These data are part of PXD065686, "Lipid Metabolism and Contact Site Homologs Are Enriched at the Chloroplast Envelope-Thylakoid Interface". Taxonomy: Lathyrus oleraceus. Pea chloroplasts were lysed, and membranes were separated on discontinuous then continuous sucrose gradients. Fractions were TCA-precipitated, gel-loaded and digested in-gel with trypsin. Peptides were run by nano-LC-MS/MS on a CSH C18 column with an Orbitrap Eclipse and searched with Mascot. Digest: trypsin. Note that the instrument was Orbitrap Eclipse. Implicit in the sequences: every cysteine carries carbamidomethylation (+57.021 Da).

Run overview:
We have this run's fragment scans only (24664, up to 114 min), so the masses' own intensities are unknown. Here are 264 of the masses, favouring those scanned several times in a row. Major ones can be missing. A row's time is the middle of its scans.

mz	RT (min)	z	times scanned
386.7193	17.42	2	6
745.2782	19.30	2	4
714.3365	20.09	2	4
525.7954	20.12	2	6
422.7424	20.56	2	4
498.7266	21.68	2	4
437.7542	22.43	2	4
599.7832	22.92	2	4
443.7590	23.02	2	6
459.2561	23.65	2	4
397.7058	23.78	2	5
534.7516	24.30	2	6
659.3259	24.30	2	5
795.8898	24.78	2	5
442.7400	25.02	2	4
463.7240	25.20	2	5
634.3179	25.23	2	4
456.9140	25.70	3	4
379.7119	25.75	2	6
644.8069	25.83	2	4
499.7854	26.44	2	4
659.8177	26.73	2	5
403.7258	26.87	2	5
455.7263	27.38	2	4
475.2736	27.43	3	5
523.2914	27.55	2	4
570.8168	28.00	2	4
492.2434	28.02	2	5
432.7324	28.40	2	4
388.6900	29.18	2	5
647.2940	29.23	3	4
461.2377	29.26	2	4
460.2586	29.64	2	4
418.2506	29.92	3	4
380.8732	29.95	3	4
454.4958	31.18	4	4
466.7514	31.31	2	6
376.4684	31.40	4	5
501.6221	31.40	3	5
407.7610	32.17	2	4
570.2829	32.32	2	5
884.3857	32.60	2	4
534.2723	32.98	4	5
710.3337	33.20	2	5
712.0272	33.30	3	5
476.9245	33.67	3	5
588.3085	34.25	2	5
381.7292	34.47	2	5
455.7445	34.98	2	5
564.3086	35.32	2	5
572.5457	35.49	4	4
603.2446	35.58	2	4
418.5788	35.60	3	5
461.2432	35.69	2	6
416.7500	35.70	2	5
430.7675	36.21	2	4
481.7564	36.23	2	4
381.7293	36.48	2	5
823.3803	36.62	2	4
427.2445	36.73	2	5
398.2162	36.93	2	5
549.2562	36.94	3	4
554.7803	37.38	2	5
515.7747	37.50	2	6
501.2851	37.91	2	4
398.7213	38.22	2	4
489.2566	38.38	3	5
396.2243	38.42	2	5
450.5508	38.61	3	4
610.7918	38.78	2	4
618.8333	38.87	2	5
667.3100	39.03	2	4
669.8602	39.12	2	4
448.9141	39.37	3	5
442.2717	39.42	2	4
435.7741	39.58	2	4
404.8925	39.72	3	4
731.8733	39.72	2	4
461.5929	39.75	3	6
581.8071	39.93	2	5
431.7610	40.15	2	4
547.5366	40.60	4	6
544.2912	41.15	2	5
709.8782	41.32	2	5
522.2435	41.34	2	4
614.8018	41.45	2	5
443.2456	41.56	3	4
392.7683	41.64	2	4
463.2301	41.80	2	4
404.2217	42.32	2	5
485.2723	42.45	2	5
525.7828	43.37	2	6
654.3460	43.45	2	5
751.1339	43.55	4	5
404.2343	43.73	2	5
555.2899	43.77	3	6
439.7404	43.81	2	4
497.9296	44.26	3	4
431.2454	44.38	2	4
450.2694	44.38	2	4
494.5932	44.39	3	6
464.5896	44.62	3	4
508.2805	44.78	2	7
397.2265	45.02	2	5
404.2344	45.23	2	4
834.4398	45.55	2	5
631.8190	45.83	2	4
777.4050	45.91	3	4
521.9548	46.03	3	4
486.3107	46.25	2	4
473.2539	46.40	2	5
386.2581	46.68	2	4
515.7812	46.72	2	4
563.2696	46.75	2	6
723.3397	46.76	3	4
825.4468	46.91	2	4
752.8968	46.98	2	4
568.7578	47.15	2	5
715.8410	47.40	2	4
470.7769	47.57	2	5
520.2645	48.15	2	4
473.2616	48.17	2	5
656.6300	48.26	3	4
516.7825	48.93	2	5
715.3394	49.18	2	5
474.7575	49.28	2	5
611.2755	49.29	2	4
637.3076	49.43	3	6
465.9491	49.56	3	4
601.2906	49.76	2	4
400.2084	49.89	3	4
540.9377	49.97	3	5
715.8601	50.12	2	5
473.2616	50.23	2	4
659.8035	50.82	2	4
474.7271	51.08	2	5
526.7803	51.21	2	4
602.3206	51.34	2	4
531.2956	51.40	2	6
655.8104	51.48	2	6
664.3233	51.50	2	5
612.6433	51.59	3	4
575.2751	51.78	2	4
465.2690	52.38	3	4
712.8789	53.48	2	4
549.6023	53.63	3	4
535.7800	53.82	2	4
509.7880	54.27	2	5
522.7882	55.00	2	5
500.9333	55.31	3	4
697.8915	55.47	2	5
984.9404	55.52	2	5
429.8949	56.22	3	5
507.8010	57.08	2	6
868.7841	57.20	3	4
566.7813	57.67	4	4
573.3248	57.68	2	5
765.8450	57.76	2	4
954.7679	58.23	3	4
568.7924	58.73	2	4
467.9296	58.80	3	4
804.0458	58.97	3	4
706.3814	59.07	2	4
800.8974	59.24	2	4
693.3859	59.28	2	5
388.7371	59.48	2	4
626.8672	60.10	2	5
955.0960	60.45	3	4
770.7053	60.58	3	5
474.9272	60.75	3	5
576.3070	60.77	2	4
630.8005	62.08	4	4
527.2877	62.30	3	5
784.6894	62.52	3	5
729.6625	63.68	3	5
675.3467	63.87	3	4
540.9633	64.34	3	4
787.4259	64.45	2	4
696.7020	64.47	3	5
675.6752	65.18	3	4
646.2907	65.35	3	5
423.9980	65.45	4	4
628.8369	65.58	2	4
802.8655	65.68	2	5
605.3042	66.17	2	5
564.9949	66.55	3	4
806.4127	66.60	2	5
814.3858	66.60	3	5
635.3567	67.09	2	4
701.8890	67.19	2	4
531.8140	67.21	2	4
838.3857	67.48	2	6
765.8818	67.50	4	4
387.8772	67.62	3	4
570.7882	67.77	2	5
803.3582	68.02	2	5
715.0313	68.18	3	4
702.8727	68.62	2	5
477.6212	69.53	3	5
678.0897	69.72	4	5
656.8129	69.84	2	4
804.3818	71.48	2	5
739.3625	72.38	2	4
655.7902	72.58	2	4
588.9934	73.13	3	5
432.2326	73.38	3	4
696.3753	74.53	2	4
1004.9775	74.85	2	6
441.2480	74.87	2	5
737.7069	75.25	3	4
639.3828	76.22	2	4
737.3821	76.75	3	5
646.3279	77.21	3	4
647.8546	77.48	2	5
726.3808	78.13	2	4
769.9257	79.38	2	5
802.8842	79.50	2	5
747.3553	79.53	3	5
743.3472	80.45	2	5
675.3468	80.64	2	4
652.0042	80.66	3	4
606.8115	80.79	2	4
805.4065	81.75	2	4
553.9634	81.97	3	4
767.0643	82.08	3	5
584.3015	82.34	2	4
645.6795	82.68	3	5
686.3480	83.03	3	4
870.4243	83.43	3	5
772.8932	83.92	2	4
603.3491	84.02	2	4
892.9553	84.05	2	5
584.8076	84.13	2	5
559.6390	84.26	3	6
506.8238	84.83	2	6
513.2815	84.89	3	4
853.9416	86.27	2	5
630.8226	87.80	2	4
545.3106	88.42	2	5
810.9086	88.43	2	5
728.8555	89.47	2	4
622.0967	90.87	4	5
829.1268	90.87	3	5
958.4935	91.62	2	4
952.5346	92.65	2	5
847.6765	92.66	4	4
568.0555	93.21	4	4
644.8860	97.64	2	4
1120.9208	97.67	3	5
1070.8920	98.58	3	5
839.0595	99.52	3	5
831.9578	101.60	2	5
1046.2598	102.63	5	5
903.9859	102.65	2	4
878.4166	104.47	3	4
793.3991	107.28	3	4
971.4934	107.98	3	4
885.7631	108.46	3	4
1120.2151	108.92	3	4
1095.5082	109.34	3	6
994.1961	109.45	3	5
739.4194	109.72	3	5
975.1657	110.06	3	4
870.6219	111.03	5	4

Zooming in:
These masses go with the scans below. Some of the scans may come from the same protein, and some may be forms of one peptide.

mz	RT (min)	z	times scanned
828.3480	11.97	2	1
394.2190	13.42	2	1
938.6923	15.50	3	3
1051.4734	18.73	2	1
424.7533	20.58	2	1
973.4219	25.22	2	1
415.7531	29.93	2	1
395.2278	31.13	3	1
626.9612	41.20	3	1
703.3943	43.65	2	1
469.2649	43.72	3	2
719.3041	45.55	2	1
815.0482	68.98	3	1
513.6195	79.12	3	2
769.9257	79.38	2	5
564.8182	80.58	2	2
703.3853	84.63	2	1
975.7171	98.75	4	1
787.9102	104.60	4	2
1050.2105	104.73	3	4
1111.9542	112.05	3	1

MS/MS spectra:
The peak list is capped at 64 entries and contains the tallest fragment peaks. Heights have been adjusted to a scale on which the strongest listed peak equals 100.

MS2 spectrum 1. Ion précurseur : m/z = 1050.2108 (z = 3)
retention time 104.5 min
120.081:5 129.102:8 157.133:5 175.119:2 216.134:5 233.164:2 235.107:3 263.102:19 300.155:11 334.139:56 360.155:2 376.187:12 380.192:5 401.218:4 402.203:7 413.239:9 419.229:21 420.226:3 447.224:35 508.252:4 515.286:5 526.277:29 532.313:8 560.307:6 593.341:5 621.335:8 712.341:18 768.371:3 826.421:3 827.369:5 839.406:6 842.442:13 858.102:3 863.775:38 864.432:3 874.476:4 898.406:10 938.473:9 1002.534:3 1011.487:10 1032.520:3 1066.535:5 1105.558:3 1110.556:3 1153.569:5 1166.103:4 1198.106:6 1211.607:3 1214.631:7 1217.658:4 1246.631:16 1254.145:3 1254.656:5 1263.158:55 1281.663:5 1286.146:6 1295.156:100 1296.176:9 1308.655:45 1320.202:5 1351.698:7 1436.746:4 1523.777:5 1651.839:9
Ion assignments: 175.119 is y1 | 526.277 is y4 | 712.341 is y6 | 827.369 is y7 | 898.406 is y8 | 1011.487 is y9 | 1110.556 is y10 | 1211.607 is y11 | 1308.655 is y12 | 1436.746 is y13 | 1523.777 is y14 | 1651.839 is y16 | 826.421 is y16^2 | 1105.558 is y22^2 | 1198.106 is y24^2 | 1246.631 is y25^2 | 1295.156 is y26^2 | 1351.698 is y27^2 | 263.102 is b2 | 334.139 is b3 | 447.224 is b4 | 560.307 is b5 | 1254.656 is b26^2 | 1166.103 is y24-64^2 | 1214.631 is y25-64^2 | 1263.158 is y26-64^2 | 1286.146 is y26-18^2 | 235.107 is a2 | 419.229 is a4 | 532.313 is a5 | 216.134 is internal SK | 300.155 is internal DAI | 380.192 is internal PPGQ | 413.239 is internal DAIL | 508.252 is internal PPGQGA | 120.081 is imm(F)
First choice: FDAILPPGQGAIM[Oxidation]AVGASKPTVLADADGFFR
ID confidence: 0.99
Lower-ranked matches: none

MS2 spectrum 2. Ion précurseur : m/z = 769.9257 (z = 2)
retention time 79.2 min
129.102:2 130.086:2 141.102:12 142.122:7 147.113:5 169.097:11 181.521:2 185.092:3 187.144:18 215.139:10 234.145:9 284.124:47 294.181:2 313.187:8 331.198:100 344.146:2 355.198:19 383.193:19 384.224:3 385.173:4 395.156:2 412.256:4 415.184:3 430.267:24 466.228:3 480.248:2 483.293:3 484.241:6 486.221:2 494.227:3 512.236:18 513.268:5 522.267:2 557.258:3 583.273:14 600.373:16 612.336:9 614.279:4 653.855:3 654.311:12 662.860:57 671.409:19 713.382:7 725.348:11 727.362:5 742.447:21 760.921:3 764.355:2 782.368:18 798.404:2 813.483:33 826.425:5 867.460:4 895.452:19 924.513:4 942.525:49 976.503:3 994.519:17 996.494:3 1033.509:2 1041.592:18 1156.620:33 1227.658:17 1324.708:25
Ion assignments: 147.113 is y1 | 234.145 is y2 | 331.198 is y3 | 430.267 is y4 | 600.373 is y6 | 671.409 is y7 | 742.447 is y8 | 813.483 is y9 | 942.525 is y10 | 1041.592 is y11 | 1156.620 is y12 | 1227.658 is y13 | 1324.708 is y14 | 662.860 is y14^2 | 713.382 is y15^2 | 215.139 is b2 | 996.494 is b11 | 129.102 is y1-18 | 130.086 is y1-17 | 313.187 is y3-18 | 412.256 is y4-18 | 924.513 is y10-18 | 653.855 is y14-18^2 | 294.181 is b3-18 | 480.248 is b5-18 | 187.144 is a2 | 760.921 is precursor-18^2 | 141.102 is internal PA-28 | 169.097 is internal PA | 185.092 is internal PS | 284.124 is internal PAD | 344.146 is internal DVE | 383.193 is internal PADV | 385.173 is internal TPAD | 415.184 is internal ADVE | 512.236 is internal PADVE | 583.273 is internal PADVEA
First choice: ITPADVEAAAGIVPSK
ID confidence: 0.99
Lower-ranked matches: none

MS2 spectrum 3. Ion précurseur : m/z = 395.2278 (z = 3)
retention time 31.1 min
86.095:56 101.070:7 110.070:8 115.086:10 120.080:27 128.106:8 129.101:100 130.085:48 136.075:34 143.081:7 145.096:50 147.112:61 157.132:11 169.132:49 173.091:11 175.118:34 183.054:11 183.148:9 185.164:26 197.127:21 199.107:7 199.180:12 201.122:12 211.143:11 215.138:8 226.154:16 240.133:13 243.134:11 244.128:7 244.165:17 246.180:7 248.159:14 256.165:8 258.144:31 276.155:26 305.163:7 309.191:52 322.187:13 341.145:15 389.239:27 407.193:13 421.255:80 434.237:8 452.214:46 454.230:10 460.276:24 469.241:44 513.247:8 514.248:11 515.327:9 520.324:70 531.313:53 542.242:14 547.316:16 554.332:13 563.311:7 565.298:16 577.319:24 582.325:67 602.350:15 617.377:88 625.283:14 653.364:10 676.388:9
Ion assignments: 147.112 is y1 | 276.155 is y2 | 389.239 is y3 | 460.276 is y4 | 531.313 is y5 | 602.350 is y6 | 226.154 is b2 | 469.241 is b4 | 582.325 is b5 | 653.364 is b6 | 129.101 is y1-18 | 130.085 is y1-17 | 258.144 is y2-18 | 452.214 is b4-17 | 565.298 is b5-17 | 554.332 is a5 | 256.165 is internal LAA | 341.145 is internal PEN | 454.230 is internal PENL | 86.095 is imm(L/I)
First choice: KPENLAAALEK
ID confidence: 0.99
Lower-ranked matches: none

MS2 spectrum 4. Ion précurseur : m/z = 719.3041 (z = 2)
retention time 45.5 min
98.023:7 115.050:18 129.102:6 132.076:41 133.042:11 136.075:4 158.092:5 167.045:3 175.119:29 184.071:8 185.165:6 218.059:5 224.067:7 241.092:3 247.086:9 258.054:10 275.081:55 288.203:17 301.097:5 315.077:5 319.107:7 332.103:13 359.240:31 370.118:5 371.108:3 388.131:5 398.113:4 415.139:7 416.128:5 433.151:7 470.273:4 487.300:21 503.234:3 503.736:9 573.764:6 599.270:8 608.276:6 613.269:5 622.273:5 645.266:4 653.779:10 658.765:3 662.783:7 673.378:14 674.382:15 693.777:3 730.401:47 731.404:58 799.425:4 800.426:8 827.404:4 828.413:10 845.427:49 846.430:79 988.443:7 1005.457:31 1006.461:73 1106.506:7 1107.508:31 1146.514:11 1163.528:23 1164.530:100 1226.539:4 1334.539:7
Ion assignments: no assignments
First choice: not identified

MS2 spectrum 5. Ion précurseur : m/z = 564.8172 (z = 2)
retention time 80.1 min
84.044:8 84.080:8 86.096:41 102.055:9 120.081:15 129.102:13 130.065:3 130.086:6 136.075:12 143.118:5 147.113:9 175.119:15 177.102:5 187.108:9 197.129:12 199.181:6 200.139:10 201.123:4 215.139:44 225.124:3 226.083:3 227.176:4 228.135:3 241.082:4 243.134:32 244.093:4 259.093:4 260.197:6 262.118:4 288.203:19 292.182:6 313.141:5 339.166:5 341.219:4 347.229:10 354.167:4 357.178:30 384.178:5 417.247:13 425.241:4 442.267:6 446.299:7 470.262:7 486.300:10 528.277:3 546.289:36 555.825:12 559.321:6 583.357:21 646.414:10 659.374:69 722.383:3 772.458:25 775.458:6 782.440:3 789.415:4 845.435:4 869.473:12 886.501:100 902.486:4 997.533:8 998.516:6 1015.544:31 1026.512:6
Ion assignments: 175.119 is y1 | 288.203 is y2 | 417.247 is y3 | 546.289 is y4 | 659.374 is y5 | 772.458 is y6 | 886.501 is y7 | 1015.544 is y8 | 243.134 is b2 | 357.178 is b3 | 470.262 is b4 | 528.277 is y4-18 | 869.473 is y7-17 | 997.533 is y8-18 | 998.516 is y8-17 | 225.124 is b2-18 | 339.166 is b3-18 | 215.139 is a2 | 442.267 is a4 | 199.181 is internal LL-28 | 200.139 is internal NL-28 | 226.083 is internal EN-18 | 227.176 is internal LL | 228.135 is internal NL | 241.082 is internal EE-18 | 244.093 is internal EN | 259.093 is internal EE | 341.219 is internal NLL | 84.044 is imm(E-18) | 86.096 is imm(L/I) | 102.055 is imm(E)
First choice: IENLLEELR
ID confidence: 0.99
Lower-ranked matches: none

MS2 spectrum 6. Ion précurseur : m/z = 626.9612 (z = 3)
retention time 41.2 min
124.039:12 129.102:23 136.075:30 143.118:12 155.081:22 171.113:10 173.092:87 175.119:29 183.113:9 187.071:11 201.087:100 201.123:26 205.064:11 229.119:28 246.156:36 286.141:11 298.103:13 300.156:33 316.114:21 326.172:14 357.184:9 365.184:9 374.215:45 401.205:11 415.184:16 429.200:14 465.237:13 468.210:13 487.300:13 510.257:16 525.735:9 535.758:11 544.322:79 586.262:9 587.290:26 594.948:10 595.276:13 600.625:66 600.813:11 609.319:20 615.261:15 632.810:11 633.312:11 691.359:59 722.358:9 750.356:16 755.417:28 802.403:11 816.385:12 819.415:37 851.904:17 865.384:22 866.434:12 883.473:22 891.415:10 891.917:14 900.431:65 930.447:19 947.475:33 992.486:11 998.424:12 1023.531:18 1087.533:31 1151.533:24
Ion assignments: 175.119 is y1 | 246.156 is y2 | 374.215 is y3 | 487.300 is y4 | 544.322 is y5 | 691.359 is y6 | 819.415 is y7 | 947.475 is y8 | 1151.533 is y10 | 632.810 is y11^2 | 201.087 is b2 | 300.156 is b3 | 429.200 is b4 | 615.261 is b6 | 755.417 is y7-64 | 883.473 is y8-64 | 930.447 is y8-17 | 1087.533 is y10-64 | 600.813 is y11-64^2 | 468.210 is b5-18 | 173.092 is a2 | 401.205 is a4 | 143.118 is internal IG-28 | 171.113 is internal IG | 187.071 is internal EG | 201.123 is internal EV-28 | 205.064 is internal GM[Oxidation] | 229.119 is internal EV | 286.141 is internal VEG | 298.103 is internal EGE-18 | 316.114 is internal EGE | 415.184 is internal EVEG | 633.312 is y11^2 iso1
First choice: AEVEGEIGM[Oxidation]QQM[Oxidation]GLQAR
ID confidence: 0.99
Lower-ranked matches: none

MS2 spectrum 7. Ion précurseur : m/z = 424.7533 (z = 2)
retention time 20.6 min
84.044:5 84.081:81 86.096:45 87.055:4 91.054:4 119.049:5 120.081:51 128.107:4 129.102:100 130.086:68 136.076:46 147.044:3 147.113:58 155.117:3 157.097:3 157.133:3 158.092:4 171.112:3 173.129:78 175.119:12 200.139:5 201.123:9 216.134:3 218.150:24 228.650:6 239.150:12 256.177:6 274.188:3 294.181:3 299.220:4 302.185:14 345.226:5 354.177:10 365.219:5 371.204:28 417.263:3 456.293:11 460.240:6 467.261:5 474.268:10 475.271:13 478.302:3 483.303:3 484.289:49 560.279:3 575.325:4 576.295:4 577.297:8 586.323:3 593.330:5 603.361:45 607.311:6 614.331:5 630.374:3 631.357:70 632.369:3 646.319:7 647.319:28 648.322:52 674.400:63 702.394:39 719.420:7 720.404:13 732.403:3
Ion assignments: 147.113 is y1 | 218.150 is y2 | 365.219 is y3 | 478.302 is y4 | 593.330 is y5 | 256.177 is b2 | 371.204 is b3 | 484.289 is b4 | 631.357 is b5 | 702.394 is b6 | 129.102 is y1-18 | 130.086 is y1-17 | 200.139 is y2-18 | 201.123 is y2-17 | 575.325 is y5-18 | 732.403 is y6-17 | 239.150 is b2-17 | 354.177 is b3-17 | 467.261 is b4-17 | 614.331 is b5-17 | 456.293 is a4 | 603.361 is a5 | 674.400 is a6 | 84.081 is imm(K-17) | 86.096 is imm(L/I) | 120.081 is imm(F)
First choice: VRDLFAK
ID confidence: 0.99
Lower-ranked matches: none

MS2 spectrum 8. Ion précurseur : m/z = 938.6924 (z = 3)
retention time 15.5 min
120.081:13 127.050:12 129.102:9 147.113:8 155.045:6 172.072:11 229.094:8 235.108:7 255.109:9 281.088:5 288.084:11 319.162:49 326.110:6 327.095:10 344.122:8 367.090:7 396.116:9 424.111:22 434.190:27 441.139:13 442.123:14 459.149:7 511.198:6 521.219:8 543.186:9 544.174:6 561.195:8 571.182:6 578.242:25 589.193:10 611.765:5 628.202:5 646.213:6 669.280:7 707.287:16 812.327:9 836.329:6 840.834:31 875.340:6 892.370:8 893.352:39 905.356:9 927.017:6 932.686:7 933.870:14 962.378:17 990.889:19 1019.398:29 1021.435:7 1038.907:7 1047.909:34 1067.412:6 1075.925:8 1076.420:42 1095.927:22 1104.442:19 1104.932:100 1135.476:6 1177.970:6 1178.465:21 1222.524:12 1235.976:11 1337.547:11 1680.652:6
Ion assignments: no assignments
First choice: unknown

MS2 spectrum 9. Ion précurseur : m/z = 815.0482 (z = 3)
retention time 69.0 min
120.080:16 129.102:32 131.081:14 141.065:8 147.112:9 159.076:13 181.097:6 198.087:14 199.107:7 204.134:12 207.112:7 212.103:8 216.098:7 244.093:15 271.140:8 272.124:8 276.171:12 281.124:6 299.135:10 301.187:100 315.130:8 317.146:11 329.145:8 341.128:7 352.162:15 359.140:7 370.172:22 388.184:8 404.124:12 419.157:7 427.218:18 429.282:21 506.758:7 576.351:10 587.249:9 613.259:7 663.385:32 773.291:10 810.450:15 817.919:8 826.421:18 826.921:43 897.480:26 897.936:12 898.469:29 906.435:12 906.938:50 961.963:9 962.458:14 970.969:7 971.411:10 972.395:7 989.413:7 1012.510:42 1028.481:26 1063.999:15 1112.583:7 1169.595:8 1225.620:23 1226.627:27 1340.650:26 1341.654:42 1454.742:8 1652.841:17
Ion assignments: no assignments
First choice: not identified
Some peaks fit a peptide that may have been co-isolated: GTGTANQCPTIDGGVDSFSFKPGK/3 at m/z 814.39, with 147.112 is y1 | 159.076 is b2 | 204.134 is y2 | 216.098 is b3 | 301.187 is y3 | 317.146 is b4 | 388.184 is b5 | 429.282 is y4 | 576.351 is y5 | 663.385 is y6 | 810.450 is y7 | 897.480 is y8 | 1012.510 is y9 | 1225.620 is y12 | 1340.650 is y13

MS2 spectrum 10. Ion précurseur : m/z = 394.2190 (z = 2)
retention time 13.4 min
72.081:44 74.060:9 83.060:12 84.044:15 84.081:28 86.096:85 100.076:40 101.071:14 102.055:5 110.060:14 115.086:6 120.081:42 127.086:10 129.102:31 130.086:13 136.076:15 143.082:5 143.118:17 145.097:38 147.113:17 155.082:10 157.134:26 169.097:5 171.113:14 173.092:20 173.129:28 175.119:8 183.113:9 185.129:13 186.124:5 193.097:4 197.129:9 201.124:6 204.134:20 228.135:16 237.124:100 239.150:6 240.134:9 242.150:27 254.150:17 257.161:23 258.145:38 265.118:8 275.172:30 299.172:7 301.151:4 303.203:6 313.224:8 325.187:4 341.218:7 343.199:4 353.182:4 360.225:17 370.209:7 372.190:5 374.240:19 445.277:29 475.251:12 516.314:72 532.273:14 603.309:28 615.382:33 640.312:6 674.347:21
Ion assignments: 147.113 is y1 | 204.134 is y2 | 303.203 is y3 | 360.225 is y4 | 475.251 is y5 | 532.273 is y6 | 603.309 is y7 | 674.347 is y8 | 185.129 is b2 | 129.102 is y1-18 | 130.086 is y1-17 | 186.124 is y2-18 | 343.199 is y4-17 | 157.134 is a2 | 72.081 is imm(V) | 84.081 is imm(K-17) | 86.096 is imm(L/I)
First choice: IAAGN[Deamidated]GVGK
ID confidence: 0.99
Lower-ranked matches: none

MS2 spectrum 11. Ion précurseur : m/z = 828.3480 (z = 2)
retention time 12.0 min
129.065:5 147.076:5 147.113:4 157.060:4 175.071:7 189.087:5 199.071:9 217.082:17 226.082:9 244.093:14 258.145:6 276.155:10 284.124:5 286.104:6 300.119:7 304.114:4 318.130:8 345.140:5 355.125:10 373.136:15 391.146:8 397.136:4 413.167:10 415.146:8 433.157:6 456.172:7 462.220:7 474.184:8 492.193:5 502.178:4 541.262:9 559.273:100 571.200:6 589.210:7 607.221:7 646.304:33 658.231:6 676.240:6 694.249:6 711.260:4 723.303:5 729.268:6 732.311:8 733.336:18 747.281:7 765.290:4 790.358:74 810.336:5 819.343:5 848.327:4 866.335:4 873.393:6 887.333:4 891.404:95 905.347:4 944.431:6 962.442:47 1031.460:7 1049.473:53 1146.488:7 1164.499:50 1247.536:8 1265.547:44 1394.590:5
Ion assignments: 147.113 is y1 | 276.155 is y2 | 462.220 is y4 | 559.273 is y5 | 646.304 is y6 | 733.336 is y7 | 790.358 is y8 | 891.404 is y9 | 962.442 is y10 | 1049.473 is y11 | 1164.499 is y12 | 1265.547 is y13 | 1394.590 is y14 | 175.071 is b2 | 391.146 is b4 | 492.193 is b5 | 607.221 is b6 | 694.249 is b7 | 765.290 is b8 | 866.335 is b9 | 258.145 is y2-18 | 541.262 is y5-18 | 873.393 is y9-18 | 944.431 is y10-18 | 1031.460 is y11-18 | 1146.488 is y12-18 | 1247.536 is y13-18 | 732.311 is y15-18^2 | 157.060 is b2-18 | 244.093 is b3-18 | 373.136 is b4-18 | 474.184 is b5-18 | 589.210 is b6-18 | 676.240 is b7-18 | 747.281 is b8-18 | 848.327 is b9-18 | 905.347 is b10-18 | 147.076 is a2 | 819.343 is precursor-18^2 | 189.087 is internal SE-28 | 199.071 is internal SE-18 | 217.082 is internal SE | 284.124 is internal PGE | 286.104 is internal SSE-18 | 300.119 is internal SET-18 | 304.114 is internal SSE | 318.130 is internal SET | 413.167 is internal PGEE | 433.157 is internal SETD
First choice: SSSETDSATGSSPGEEK
ID confidence: 0.99
Lower-ranked matches: none

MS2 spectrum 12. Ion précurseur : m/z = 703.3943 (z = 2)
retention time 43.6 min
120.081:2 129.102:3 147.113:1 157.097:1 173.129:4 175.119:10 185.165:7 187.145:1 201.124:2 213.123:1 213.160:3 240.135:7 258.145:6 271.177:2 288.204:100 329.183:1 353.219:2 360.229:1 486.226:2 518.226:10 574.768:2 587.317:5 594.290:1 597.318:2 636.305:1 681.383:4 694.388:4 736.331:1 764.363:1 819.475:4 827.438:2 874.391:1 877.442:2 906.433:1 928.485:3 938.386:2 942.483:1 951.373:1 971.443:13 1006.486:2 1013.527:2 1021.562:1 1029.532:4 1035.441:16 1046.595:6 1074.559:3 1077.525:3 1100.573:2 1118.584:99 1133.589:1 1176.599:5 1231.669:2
Ion assignments: 175.119 is y1 | 288.204 is y2 | 587.317 is y5 | 597.318 is y10^2 | 213.160 is b2 | 360.229 is b3 | 819.475 is b7 | 1118.584 is b10 | 1231.669 is b11 | 271.177 is y2-17 | 827.438 is y7-17 | 928.485 is y8-17 | 1029.532 is y9-17 | 1176.599 is y10-17 | 1100.573 is b10-18 | 185.165 is a2 | 694.388 is precursor-18^2 | 120.081 is imm(F)
First choice: IVFTTTRPSDIR
ID confidence: 0.90
Lower-ranked matches: none
Likely interfering peptide: SLQAELQM[Oxidation]QDVK/2 at m/z 703.35, with 147.113 is y1 | 201.124 is b2 | 329.183 is b3 | 636.305 is y5 | 764.363 is y6 | 877.442 is y7 | 1006.486 is y8 | 1077.525 is y9

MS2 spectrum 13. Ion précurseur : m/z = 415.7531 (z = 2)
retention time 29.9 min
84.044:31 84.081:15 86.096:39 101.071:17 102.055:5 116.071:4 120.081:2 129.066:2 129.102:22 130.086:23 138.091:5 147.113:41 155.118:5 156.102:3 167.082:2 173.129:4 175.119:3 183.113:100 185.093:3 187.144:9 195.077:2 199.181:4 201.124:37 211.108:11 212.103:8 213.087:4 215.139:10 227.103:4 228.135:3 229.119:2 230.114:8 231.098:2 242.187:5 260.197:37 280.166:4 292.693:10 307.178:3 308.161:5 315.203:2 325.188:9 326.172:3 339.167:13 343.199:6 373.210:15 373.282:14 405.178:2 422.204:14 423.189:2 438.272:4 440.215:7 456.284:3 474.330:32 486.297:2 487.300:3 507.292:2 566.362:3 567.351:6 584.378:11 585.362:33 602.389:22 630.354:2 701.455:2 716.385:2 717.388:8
Ion assignments: 147.113 is y1 | 260.197 is y2 | 373.282 is y3 | 474.330 is y4 | 602.389 is y5 | 701.455 is y6 | 229.119 is b2 | 129.102 is y1-18 | 130.086 is y1-17 | 242.187 is y2-18 | 584.378 is y5-18 | 585.362 is y5-17 | 292.693 is y5-18^2 | 211.108 is b2-18 | 339.167 is b3-18 | 440.215 is b4-18 | 102.055 is a1 | 201.124 is a2 | 187.144 is internal TL-28 | 212.103 is internal QT-18 | 215.139 is internal TL | 228.135 is internal VQ | 230.114 is internal QT | 325.188 is internal QTL-18 | 343.199 is internal QTL | 456.284 is internal QTLL | 84.044 is imm(E-18) | 84.081 is imm(K-17) | 86.096 is imm(L/I) | 101.071 is imm(Q)
First choice: EVQTLLK
ID confidence: 0.99
Lower-ranked matches: none

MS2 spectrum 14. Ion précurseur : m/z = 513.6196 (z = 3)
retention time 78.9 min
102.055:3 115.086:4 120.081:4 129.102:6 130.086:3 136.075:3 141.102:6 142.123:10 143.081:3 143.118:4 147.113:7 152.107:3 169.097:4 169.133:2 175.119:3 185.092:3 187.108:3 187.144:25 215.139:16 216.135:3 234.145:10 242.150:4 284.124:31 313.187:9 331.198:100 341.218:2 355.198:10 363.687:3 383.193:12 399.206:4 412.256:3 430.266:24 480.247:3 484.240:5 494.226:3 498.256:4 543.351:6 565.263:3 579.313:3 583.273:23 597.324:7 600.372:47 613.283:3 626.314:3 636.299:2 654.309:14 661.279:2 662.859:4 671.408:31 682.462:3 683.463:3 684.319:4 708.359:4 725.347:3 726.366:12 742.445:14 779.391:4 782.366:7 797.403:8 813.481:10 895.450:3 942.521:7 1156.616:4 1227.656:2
The same neutral mass as scan 2, in a different charge state and at about the same time. The peaks in common include scan 2's y6, y7, y8, y9, y10, y12, y13 and y14^2.
Ion assignments: 147.113 is y1 | 234.145 is y2 | 331.198 is y3 | 430.266 is y4 | 543.351 is y5 | 600.372 is y6 | 671.408 is y7 | 742.445 is y8 | 813.481 is y9 | 942.521 is y10 | 1156.616 is y12 | 1227.656 is y13 | 662.859 is y14^2 | 215.139 is b2 | 498.256 is b5 | 597.324 is b6 | 726.366 is b7 | 797.403 is b8 | 129.102 is y1-18 | 130.086 is y1-17 | 216.135 is y2-18 | 313.187 is y3-18 | 412.256 is y4-18 | 480.247 is b5-18 | 579.313 is b6-18 | 708.359 is b7-18 | 779.391 is b8-18 | 187.144 is a2 | 115.086 is internal AA-28 | 141.102 is internal PA-28 | 143.081 is internal AA | 169.097 is internal PA | 185.092 is internal PS | 242.150 is internal AGI | 284.124 is internal PAD | 341.218 is internal AGIV | 383.193 is internal PADV | 583.273 is internal PADVEA | 102.055 is imm(E)
First choice: ITPADVEAAAGIVPSK
ID confidence: 0.99
Lower-ranked matches: none

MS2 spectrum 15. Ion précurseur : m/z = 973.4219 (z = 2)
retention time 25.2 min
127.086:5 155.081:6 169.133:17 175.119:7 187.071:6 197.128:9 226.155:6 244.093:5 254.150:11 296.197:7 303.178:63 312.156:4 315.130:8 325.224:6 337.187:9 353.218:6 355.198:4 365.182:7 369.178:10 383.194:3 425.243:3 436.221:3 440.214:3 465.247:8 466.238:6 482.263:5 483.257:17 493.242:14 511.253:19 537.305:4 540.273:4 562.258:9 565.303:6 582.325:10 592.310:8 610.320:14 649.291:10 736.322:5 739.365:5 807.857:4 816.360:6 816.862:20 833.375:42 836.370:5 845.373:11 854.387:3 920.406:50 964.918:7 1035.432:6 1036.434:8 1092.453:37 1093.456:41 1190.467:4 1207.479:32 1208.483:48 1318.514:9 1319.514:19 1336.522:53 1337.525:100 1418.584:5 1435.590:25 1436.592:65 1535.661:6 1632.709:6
Ion assignments: 175.119 is y1 | 303.178 is y2 | 562.258 is y5 | 649.291 is y6 | 736.322 is y7 | 833.375 is y8 | 920.406 is y9 | 1035.432 is y10 | 1092.453 is y11 | 1207.479 is y12 | 1336.522 is y13 | 1435.590 is y14 | 816.360 is y16^2 | 315.130 is b4 | 511.253 is b6 | 610.320 is b7 | 739.365 is b8 | 854.387 is b9 | 1318.514 is y13-18 | 493.242 is b6-18 | 592.310 is b7-18 | 483.257 is a6 | 582.325 is a7 | 964.918 is precursor-17^2 | 127.086 is internal GP-28 | 155.081 is internal GP | 169.133 is internal PV-28 | 187.071 is internal GE | 197.128 is internal PV | 244.093 is internal DQ | 254.150 is internal GPV | 296.197 is internal PVV | 353.218 is internal GPVV | 383.194 is internal EGPV | 425.243 is internal PVVE | 1036.434 is y10 iso1 | 1093.456 is y11 iso1 | 1208.483 is y12 iso1
First choice: AGEGPVVEDGDSPSSGSDQR
ID confidence: 0.99
Lower-ranked matches: none

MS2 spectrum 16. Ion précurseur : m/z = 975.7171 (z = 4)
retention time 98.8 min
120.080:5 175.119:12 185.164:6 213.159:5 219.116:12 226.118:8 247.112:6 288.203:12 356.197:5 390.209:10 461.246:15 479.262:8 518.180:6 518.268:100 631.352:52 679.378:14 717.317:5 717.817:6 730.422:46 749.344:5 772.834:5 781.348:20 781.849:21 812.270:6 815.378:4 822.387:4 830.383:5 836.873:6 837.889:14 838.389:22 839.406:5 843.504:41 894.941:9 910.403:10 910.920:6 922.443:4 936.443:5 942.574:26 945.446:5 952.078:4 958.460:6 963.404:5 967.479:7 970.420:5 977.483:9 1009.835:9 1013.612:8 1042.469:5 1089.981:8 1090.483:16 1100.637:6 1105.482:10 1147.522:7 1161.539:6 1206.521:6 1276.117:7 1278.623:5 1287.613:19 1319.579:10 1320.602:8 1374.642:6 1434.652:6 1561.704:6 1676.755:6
Ion assignments: 175.119 is y1 | 390.209 is y3 | 461.246 is y4 | 518.268 is y5 | 631.352 is y6 | 730.422 is y7 | 843.504 is y8 | 942.574 is y9 | 1013.612 is y10 | 1100.637 is y11 | 247.112 is b2 | 1206.521 is b10 | 1319.579 is b11 | 717.317 is b12^2 | 1561.704 is b13 | 781.348 is b13^2 | 837.889 is b14^2 | 772.834 is b13-17^2 | 936.443 is b16-17^2 | 219.116 is a2 | 185.164 is internal VI-28 | 213.159 is internal VI | 120.080 is imm(F) | 717.817 is b12^2 iso1 | 781.849 is b13^2 iso1 | 838.389 is b14^2 iso1
First choice: M[Oxidation]VSNDEREQTLNQLLTEM[Oxidation]DGFDSNSAVIVLGATNR
ID confidence: 0.90
Lower-ranked matches: none

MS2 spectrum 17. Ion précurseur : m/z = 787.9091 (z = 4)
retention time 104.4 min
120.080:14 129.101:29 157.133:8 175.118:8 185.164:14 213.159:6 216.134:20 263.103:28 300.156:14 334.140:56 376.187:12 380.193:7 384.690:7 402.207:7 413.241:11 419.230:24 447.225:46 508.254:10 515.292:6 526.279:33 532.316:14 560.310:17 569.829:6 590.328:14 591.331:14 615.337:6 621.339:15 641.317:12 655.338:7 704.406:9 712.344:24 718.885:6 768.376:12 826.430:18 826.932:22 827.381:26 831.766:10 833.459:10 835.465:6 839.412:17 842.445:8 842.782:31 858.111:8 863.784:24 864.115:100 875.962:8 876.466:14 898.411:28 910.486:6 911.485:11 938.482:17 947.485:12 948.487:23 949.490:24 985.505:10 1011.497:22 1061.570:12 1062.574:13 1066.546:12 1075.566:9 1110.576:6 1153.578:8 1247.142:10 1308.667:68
Same neutral mass as scan 1, at another charge and at about the same time. The peaks in common include that scan's y4, y6, y7, y8, y9, y10, y12 and y16^2.
Ion assignments: 175.118 is y1 | 526.279 is y4 | 641.317 is y5 | 712.344 is y6 | 827.381 is y7 | 898.411 is y8 | 1011.497 is y9 | 1110.576 is y10 | 1308.667 is y12 | 718.885 is y13^2 | 826.430 is y16^2 | 875.962 is y17^2 | 911.485 is y18^2 | 863.784 is y26^3 | 263.103 is b2 | 334.140 is b3 | 447.225 is b4 | 560.310 is b5 | 419.230 is a4 | 532.316 is a5 | 185.164 is internal VL-28 | 213.159 is internal VL | 216.134 is internal SK | 300.156 is internal DAI | 380.193 is internal PPGQ | 413.241 is internal DAIL | 508.254 is internal PPGQGA | 120.080 is imm(F) | 826.932 is y16^2 iso1 | 876.466 is y17^2 iso1
First choice: FDAILPPGQGAIM[Oxidation]AVGASKPTVLADADGFFR
ID confidence: 0.99
Lower-ranked matches: none

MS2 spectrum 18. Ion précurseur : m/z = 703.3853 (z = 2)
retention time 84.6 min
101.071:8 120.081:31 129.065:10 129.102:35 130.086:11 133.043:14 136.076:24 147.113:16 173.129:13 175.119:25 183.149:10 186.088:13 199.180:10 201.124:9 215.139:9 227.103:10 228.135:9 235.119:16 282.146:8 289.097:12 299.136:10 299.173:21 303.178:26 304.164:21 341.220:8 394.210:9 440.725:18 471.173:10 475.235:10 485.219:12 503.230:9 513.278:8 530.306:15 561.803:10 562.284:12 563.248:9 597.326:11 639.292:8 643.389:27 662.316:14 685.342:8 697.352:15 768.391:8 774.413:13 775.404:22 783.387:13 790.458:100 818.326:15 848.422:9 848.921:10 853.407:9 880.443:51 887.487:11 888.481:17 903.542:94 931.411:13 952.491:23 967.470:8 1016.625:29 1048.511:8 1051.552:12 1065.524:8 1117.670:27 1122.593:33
Ion assignments: 175.119 is y1 | 530.306 is y4 | 643.389 is y5 | 790.458 is y6 | 903.542 is y7 | 1016.625 is y8 | 1117.670 is y9 | 129.065 is b2 | 289.097 is b3 | 503.230 is b5 | 513.278 is y4-17 | 485.219 is b5-18 | 101.071 is a2 | 475.235 is a5 | 120.081 is imm(F) | 133.043 is imm(C(cam))
First choice: AGCTLIFLNQIR
ID confidence: 0.99
Lower-ranked matches: none

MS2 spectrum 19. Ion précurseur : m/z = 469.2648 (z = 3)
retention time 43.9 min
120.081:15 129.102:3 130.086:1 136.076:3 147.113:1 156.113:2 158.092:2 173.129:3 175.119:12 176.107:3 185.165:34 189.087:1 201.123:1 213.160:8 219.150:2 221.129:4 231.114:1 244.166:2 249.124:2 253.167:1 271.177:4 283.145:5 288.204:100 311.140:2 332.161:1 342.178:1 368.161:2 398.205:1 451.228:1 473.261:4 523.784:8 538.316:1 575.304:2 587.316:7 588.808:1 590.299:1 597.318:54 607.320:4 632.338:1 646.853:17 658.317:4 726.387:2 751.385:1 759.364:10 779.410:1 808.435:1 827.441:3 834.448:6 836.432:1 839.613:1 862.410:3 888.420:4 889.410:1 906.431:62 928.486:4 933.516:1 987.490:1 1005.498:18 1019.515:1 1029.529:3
Same neutral mass as scan 12, in a different charge state and at about the same time. The peaks in common include that scan's b2, y1, y2, y5 and y10^2.
Ion assignments: 175.119 is y1 | 288.204 is y2 | 587.316 is y5 | 473.261 is y8^2 | 523.784 is y9^2 | 597.318 is y10^2 | 646.853 is y11^2 | 213.160 is b2 | 158.092 is y1-17 | 271.177 is y2-17 | 726.387 is y6-17 | 827.441 is y7-17 | 928.486 is y8-17 | 1029.529 is y9-17 | 588.808 is y10-17^2 | 185.165 is a2 | 221.129 is internal FT-28 | 231.114 is internal FT-18 | 249.124 is internal FT | 120.081 is imm(F)
First choice: IVFTTTRPSDIR
ID confidence: 0.99
Lower-ranked matches: none

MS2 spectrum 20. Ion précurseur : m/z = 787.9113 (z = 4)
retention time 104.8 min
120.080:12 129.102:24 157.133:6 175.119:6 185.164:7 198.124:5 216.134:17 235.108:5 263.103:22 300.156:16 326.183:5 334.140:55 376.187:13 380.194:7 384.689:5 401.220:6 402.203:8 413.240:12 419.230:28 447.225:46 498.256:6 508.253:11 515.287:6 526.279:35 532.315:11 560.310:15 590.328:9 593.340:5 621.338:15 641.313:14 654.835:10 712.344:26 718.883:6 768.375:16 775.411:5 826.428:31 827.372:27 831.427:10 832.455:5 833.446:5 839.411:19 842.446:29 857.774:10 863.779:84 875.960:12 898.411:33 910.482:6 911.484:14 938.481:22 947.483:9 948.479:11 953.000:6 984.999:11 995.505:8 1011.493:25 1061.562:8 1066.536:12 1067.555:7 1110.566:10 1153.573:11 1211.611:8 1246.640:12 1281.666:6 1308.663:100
Same neutral mass as scan 1, at another charge and at about the same time. The peaks in common include that scan's y7, y8, y9, y10, y11, y12, y16^2 and y25^2.
Ion assignments: 175.119 is y1 | 526.279 is y4 | 641.313 is y5 | 712.344 is y6 | 827.372 is y7 | 898.411 is y8 | 1011.493 is y9 | 1110.566 is y10 | 1211.611 is y11 | 1308.663 is y12 | 654.835 is y12^2 | 718.883 is y13^2 | 826.428 is y16^2 | 875.960 is y17^2 | 911.484 is y18^2 | 984.999 is y19^2 | 1246.640 is y25^2 | 831.427 is y25^3 | 863.779 is y26^3 | 263.103 is b2 | 334.140 is b3 | 447.225 is b4 | 560.310 is b5 | 1067.555 is b11 | 953.000 is y19-64^2 | 235.108 is a2 | 419.230 is a4 | 532.315 is a5 | 198.124 is internal SK-18 | 216.134 is internal SK | 300.156 is internal DAI | 380.194 is internal PPGQ | 413.240 is internal DAIL | 508.253 is internal PPGQGA | 120.080 is imm(F)
First choice: FDAILPPGQGAIM[Oxidation]AVGASKPTVLADADGFFR
ID confidence: 0.99
Lower-ranked matches: none

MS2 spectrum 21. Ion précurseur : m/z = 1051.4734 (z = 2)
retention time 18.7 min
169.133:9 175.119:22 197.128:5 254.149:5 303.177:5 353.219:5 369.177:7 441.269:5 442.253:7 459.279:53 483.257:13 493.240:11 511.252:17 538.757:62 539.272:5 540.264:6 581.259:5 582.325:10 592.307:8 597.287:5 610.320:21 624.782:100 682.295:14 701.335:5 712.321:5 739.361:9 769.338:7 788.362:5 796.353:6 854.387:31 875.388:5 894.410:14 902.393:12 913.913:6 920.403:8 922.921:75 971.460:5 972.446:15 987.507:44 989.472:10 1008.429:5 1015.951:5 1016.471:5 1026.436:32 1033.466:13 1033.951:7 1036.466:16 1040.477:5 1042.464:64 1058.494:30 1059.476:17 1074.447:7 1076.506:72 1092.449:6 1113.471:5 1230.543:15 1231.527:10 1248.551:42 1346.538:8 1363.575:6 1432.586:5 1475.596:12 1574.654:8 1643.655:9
Compared with scan 15, this peptide measures about 156.10 Da heavier. Recurring here: that scan's b6, b7, b8, b9 and y1. Shifted by that mass: that scan's y2 to 459.279 (y3 here), y8 to 989.472 (y9 here), y9 to 1076.506 (y10 here), y11 to 1248.551 (y12 here), y12 to 1363.575 (y13 here).
Ion assignments: 175.119 is y1 | 459.279 is y3 | 989.472 is y9 | 1076.506 is y10 | 538.757 is y10^2 | 1248.551 is y12 | 624.782 is y12^2 | 1363.575 is y13 | 682.295 is y13^2 | 796.353 is y15^2 | 894.410 is y17^2 | 922.921 is y18^2 | 1015.951 is y20^2 | 511.252 is b6 | 610.320 is b7 | 739.361 is b8 | 854.387 is b9 | 1026.436 is b11 | 1113.471 is b12 | 1643.655 is b18 | 441.269 is y3-18 | 442.253 is y3-17 | 701.335 is y6-17 | 788.362 is y7-17 | 875.388 is y8-17 | 971.460 is y9-18 | 972.446 is y9-17 | 1058.494 is y10-18 | 1059.476 is y10-17 | 1230.543 is y12-18 | 1231.527 is y12-17 | 1475.596 is y14-17 | 1574.654 is y15-17 | 913.913 is y18-18^2 | 493.240 is b6-18 | 592.307 is b7-18 | 1008.429 is b11-18 | 483.257 is a6 | 582.325 is a7 | 1042.464 is precursor-18^2 | 169.133 is internal PV-28 | 197.128 is internal PV | 254.149 is internal GPV | 353.219 is internal GPVV | 540.264 is internal PVVED | 597.287 is internal PVVEDG
First choice: AGEGPVVEDGDSPSSGSDQRR
ID confidence: 0.99
Lower-ranked matches: none

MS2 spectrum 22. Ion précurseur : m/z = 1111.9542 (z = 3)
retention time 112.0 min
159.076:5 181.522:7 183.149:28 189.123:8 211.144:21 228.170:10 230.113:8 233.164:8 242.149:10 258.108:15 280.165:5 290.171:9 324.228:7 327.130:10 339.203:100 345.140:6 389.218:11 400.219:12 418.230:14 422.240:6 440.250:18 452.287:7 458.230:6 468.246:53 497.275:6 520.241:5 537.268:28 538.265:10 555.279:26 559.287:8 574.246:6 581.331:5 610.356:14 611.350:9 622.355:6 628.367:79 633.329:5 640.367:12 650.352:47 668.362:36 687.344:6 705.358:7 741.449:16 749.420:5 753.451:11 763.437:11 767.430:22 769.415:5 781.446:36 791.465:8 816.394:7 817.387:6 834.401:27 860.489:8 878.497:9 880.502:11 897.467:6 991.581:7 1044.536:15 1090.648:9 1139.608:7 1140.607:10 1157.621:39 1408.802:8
Ion assignments: 189.123 is y2 | 290.171 is y3 | 418.230 is y4 | 628.367 is y6 | 741.449 is y7 | 1408.802 is y13 | 389.218 is b3 | 705.358 is b6 | 834.401 is b7 | 1044.536 is b9 | 1157.621 is b10 | 400.219 is y4-18 | 610.356 is y6-18 | 559.287 is b5-18 | 687.344 is b6-18 | 816.394 is b7-18 | 1139.608 is b10-18 | 233.164 is a2 | 324.228 is internal PLL | 327.130 is internal QES-18 | 339.203 is internal PLQ | 345.140 is internal QES | 440.250 is internal PLQT | 452.287 is internal LPLQ | 468.246 is internal QEPL | 497.275 is internal PLQTG | 555.279 is internal PLQES | 668.362 is internal PLQESL | 1140.607 is b10-18 iso1
First choice: FIQSTQEPLLPLQESLVPLQESLLPLQTGL isolated at M+2
ID confidence: 0.90
Lower-ranked matches: none

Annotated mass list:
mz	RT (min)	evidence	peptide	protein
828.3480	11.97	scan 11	SSSETDSATGSSPGEEK	ATP-dependent zinc metalloprotease FTSH 9 (A0A9D4WTE8)
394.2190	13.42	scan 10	IAAGN[Deamidated]GVGK	PGMP
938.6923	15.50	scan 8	unassigned	-
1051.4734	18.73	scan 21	AGEGPVVEDGDSPSSGSDQRR	ATP-dependent zinc metalloprotease FTSH 9 (A0A9D4WTE8)
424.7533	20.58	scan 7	VRDLFAK	ATP-dependent zinc metalloprotease FTSH 9 (A0A9D4WTE8)
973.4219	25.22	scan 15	AGEGPVVEDGDSPSSGSDQR	ATP-dependent zinc metalloprotease FTSH 9 (A0A9D4WTE8)
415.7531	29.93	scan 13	EVQTLLK	ATP-dependent zinc metalloprotease FTSH 9 (A0A9D4WTE8)
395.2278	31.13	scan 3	KPENLAAALEK	Probable alanine--tRNA ligase, chloroplastic (A0A9D5A8U8)
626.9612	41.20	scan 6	AEVEGEIGM[Oxidation]QQM[Oxidation]GLQAR	DNA repair protein recA homolog 1, chloroplastic (A0A9D5AV20)
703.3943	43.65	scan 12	IVFTTTRPSDIR	ATP-dependent zinc metalloprotease FTSH 9 (A0A9D4WTE8)
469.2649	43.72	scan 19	IVFTTTRPSDIR	ATP-dependent zinc metalloprotease FTSH 9 (A0A9D4WTE8)
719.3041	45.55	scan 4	unassigned	-
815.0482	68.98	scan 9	unassigned	-
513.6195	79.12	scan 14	ITPADVEAAAGIVPSK	Dihydrolipoamide acetyltransferase component of pyruvate dehydrogenase complex (A0A9D4WGX6)
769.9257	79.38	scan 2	ITPADVEAAAGIVPSK	Dihydrolipoamide acetyltransferase component of pyruvate dehydrogenase complex (A0A9D4WGX6)
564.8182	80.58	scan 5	IENLLEELR	Probable alanine--tRNA ligase, chloroplastic (A0A9D5A8U8)
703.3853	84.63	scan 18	AGCTLIFLNQIR	DNA repair protein recA homolog 1, chloroplastic (A0A9D5AV20)
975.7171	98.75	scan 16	M[Oxidation]VSNDEREQTLNQLLTEM[Oxidation]DGFDSNSAVIVLGATNR	ATP-dependent zinc metalloprotease FTSH 9 (A0A9D4WTE8)
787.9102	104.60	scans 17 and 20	FDAILPPGQGAIM[Oxidation]AVGASKPTVLADADGFFR	Dihydrolipoamide acetyltransferase component of pyruvate dehydrogenase complex (A0A9D4WGX6)
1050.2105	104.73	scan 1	FDAILPPGQGAIM[Oxidation]AVGASKPTVLADADGFFR	Dihydrolipoamide acetyltransferase component of pyruvate dehydrogenase complex (A0A9D4WGX6)
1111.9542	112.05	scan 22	FIQSTQEPLLPLQESLVPLQESLLPLQTGL isolated at M+2	ATP-dependent zinc metalloprotease FTSH 9 (A0A9D4WTE8)

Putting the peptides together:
- Scans 1, 2, 14, 17 and 20: 2 peptides of Dihydrolipoamide acetyltransferase component of pyruvate dehydrogenase complex (KIW84_066128, A0A9D4WGX6). These scans cover residues 214-229 and 412-442 of its 482 residues.
- Scans 3 and 5: 2 peptides of Probable alanine--tRNA ligase, chloroplastic (KIW84_050017, A0A9D5A8U8). These scans cover residues 816-824 and 946-956 of its 970 residues.
- Scans 6 and 18: 2 peptides of DNA repair protein recA homolog 1, chloroplastic (KIW84_044152, A0A9D5AV20). These scans cover residues 208-224 and 240-251 of its 416 residues.
- Scans 7, 11, 12, 13, 15, 16, 19, 21 and 22: 8 peptides of ATP-dependent zinc metalloprotease FTSH 9 (KIW84_054568, A0A9D4WTE8). These scans cover residues 62-99, 226-237, 392-398, 425-459, 716-722 and 773-802 of its 802 residues.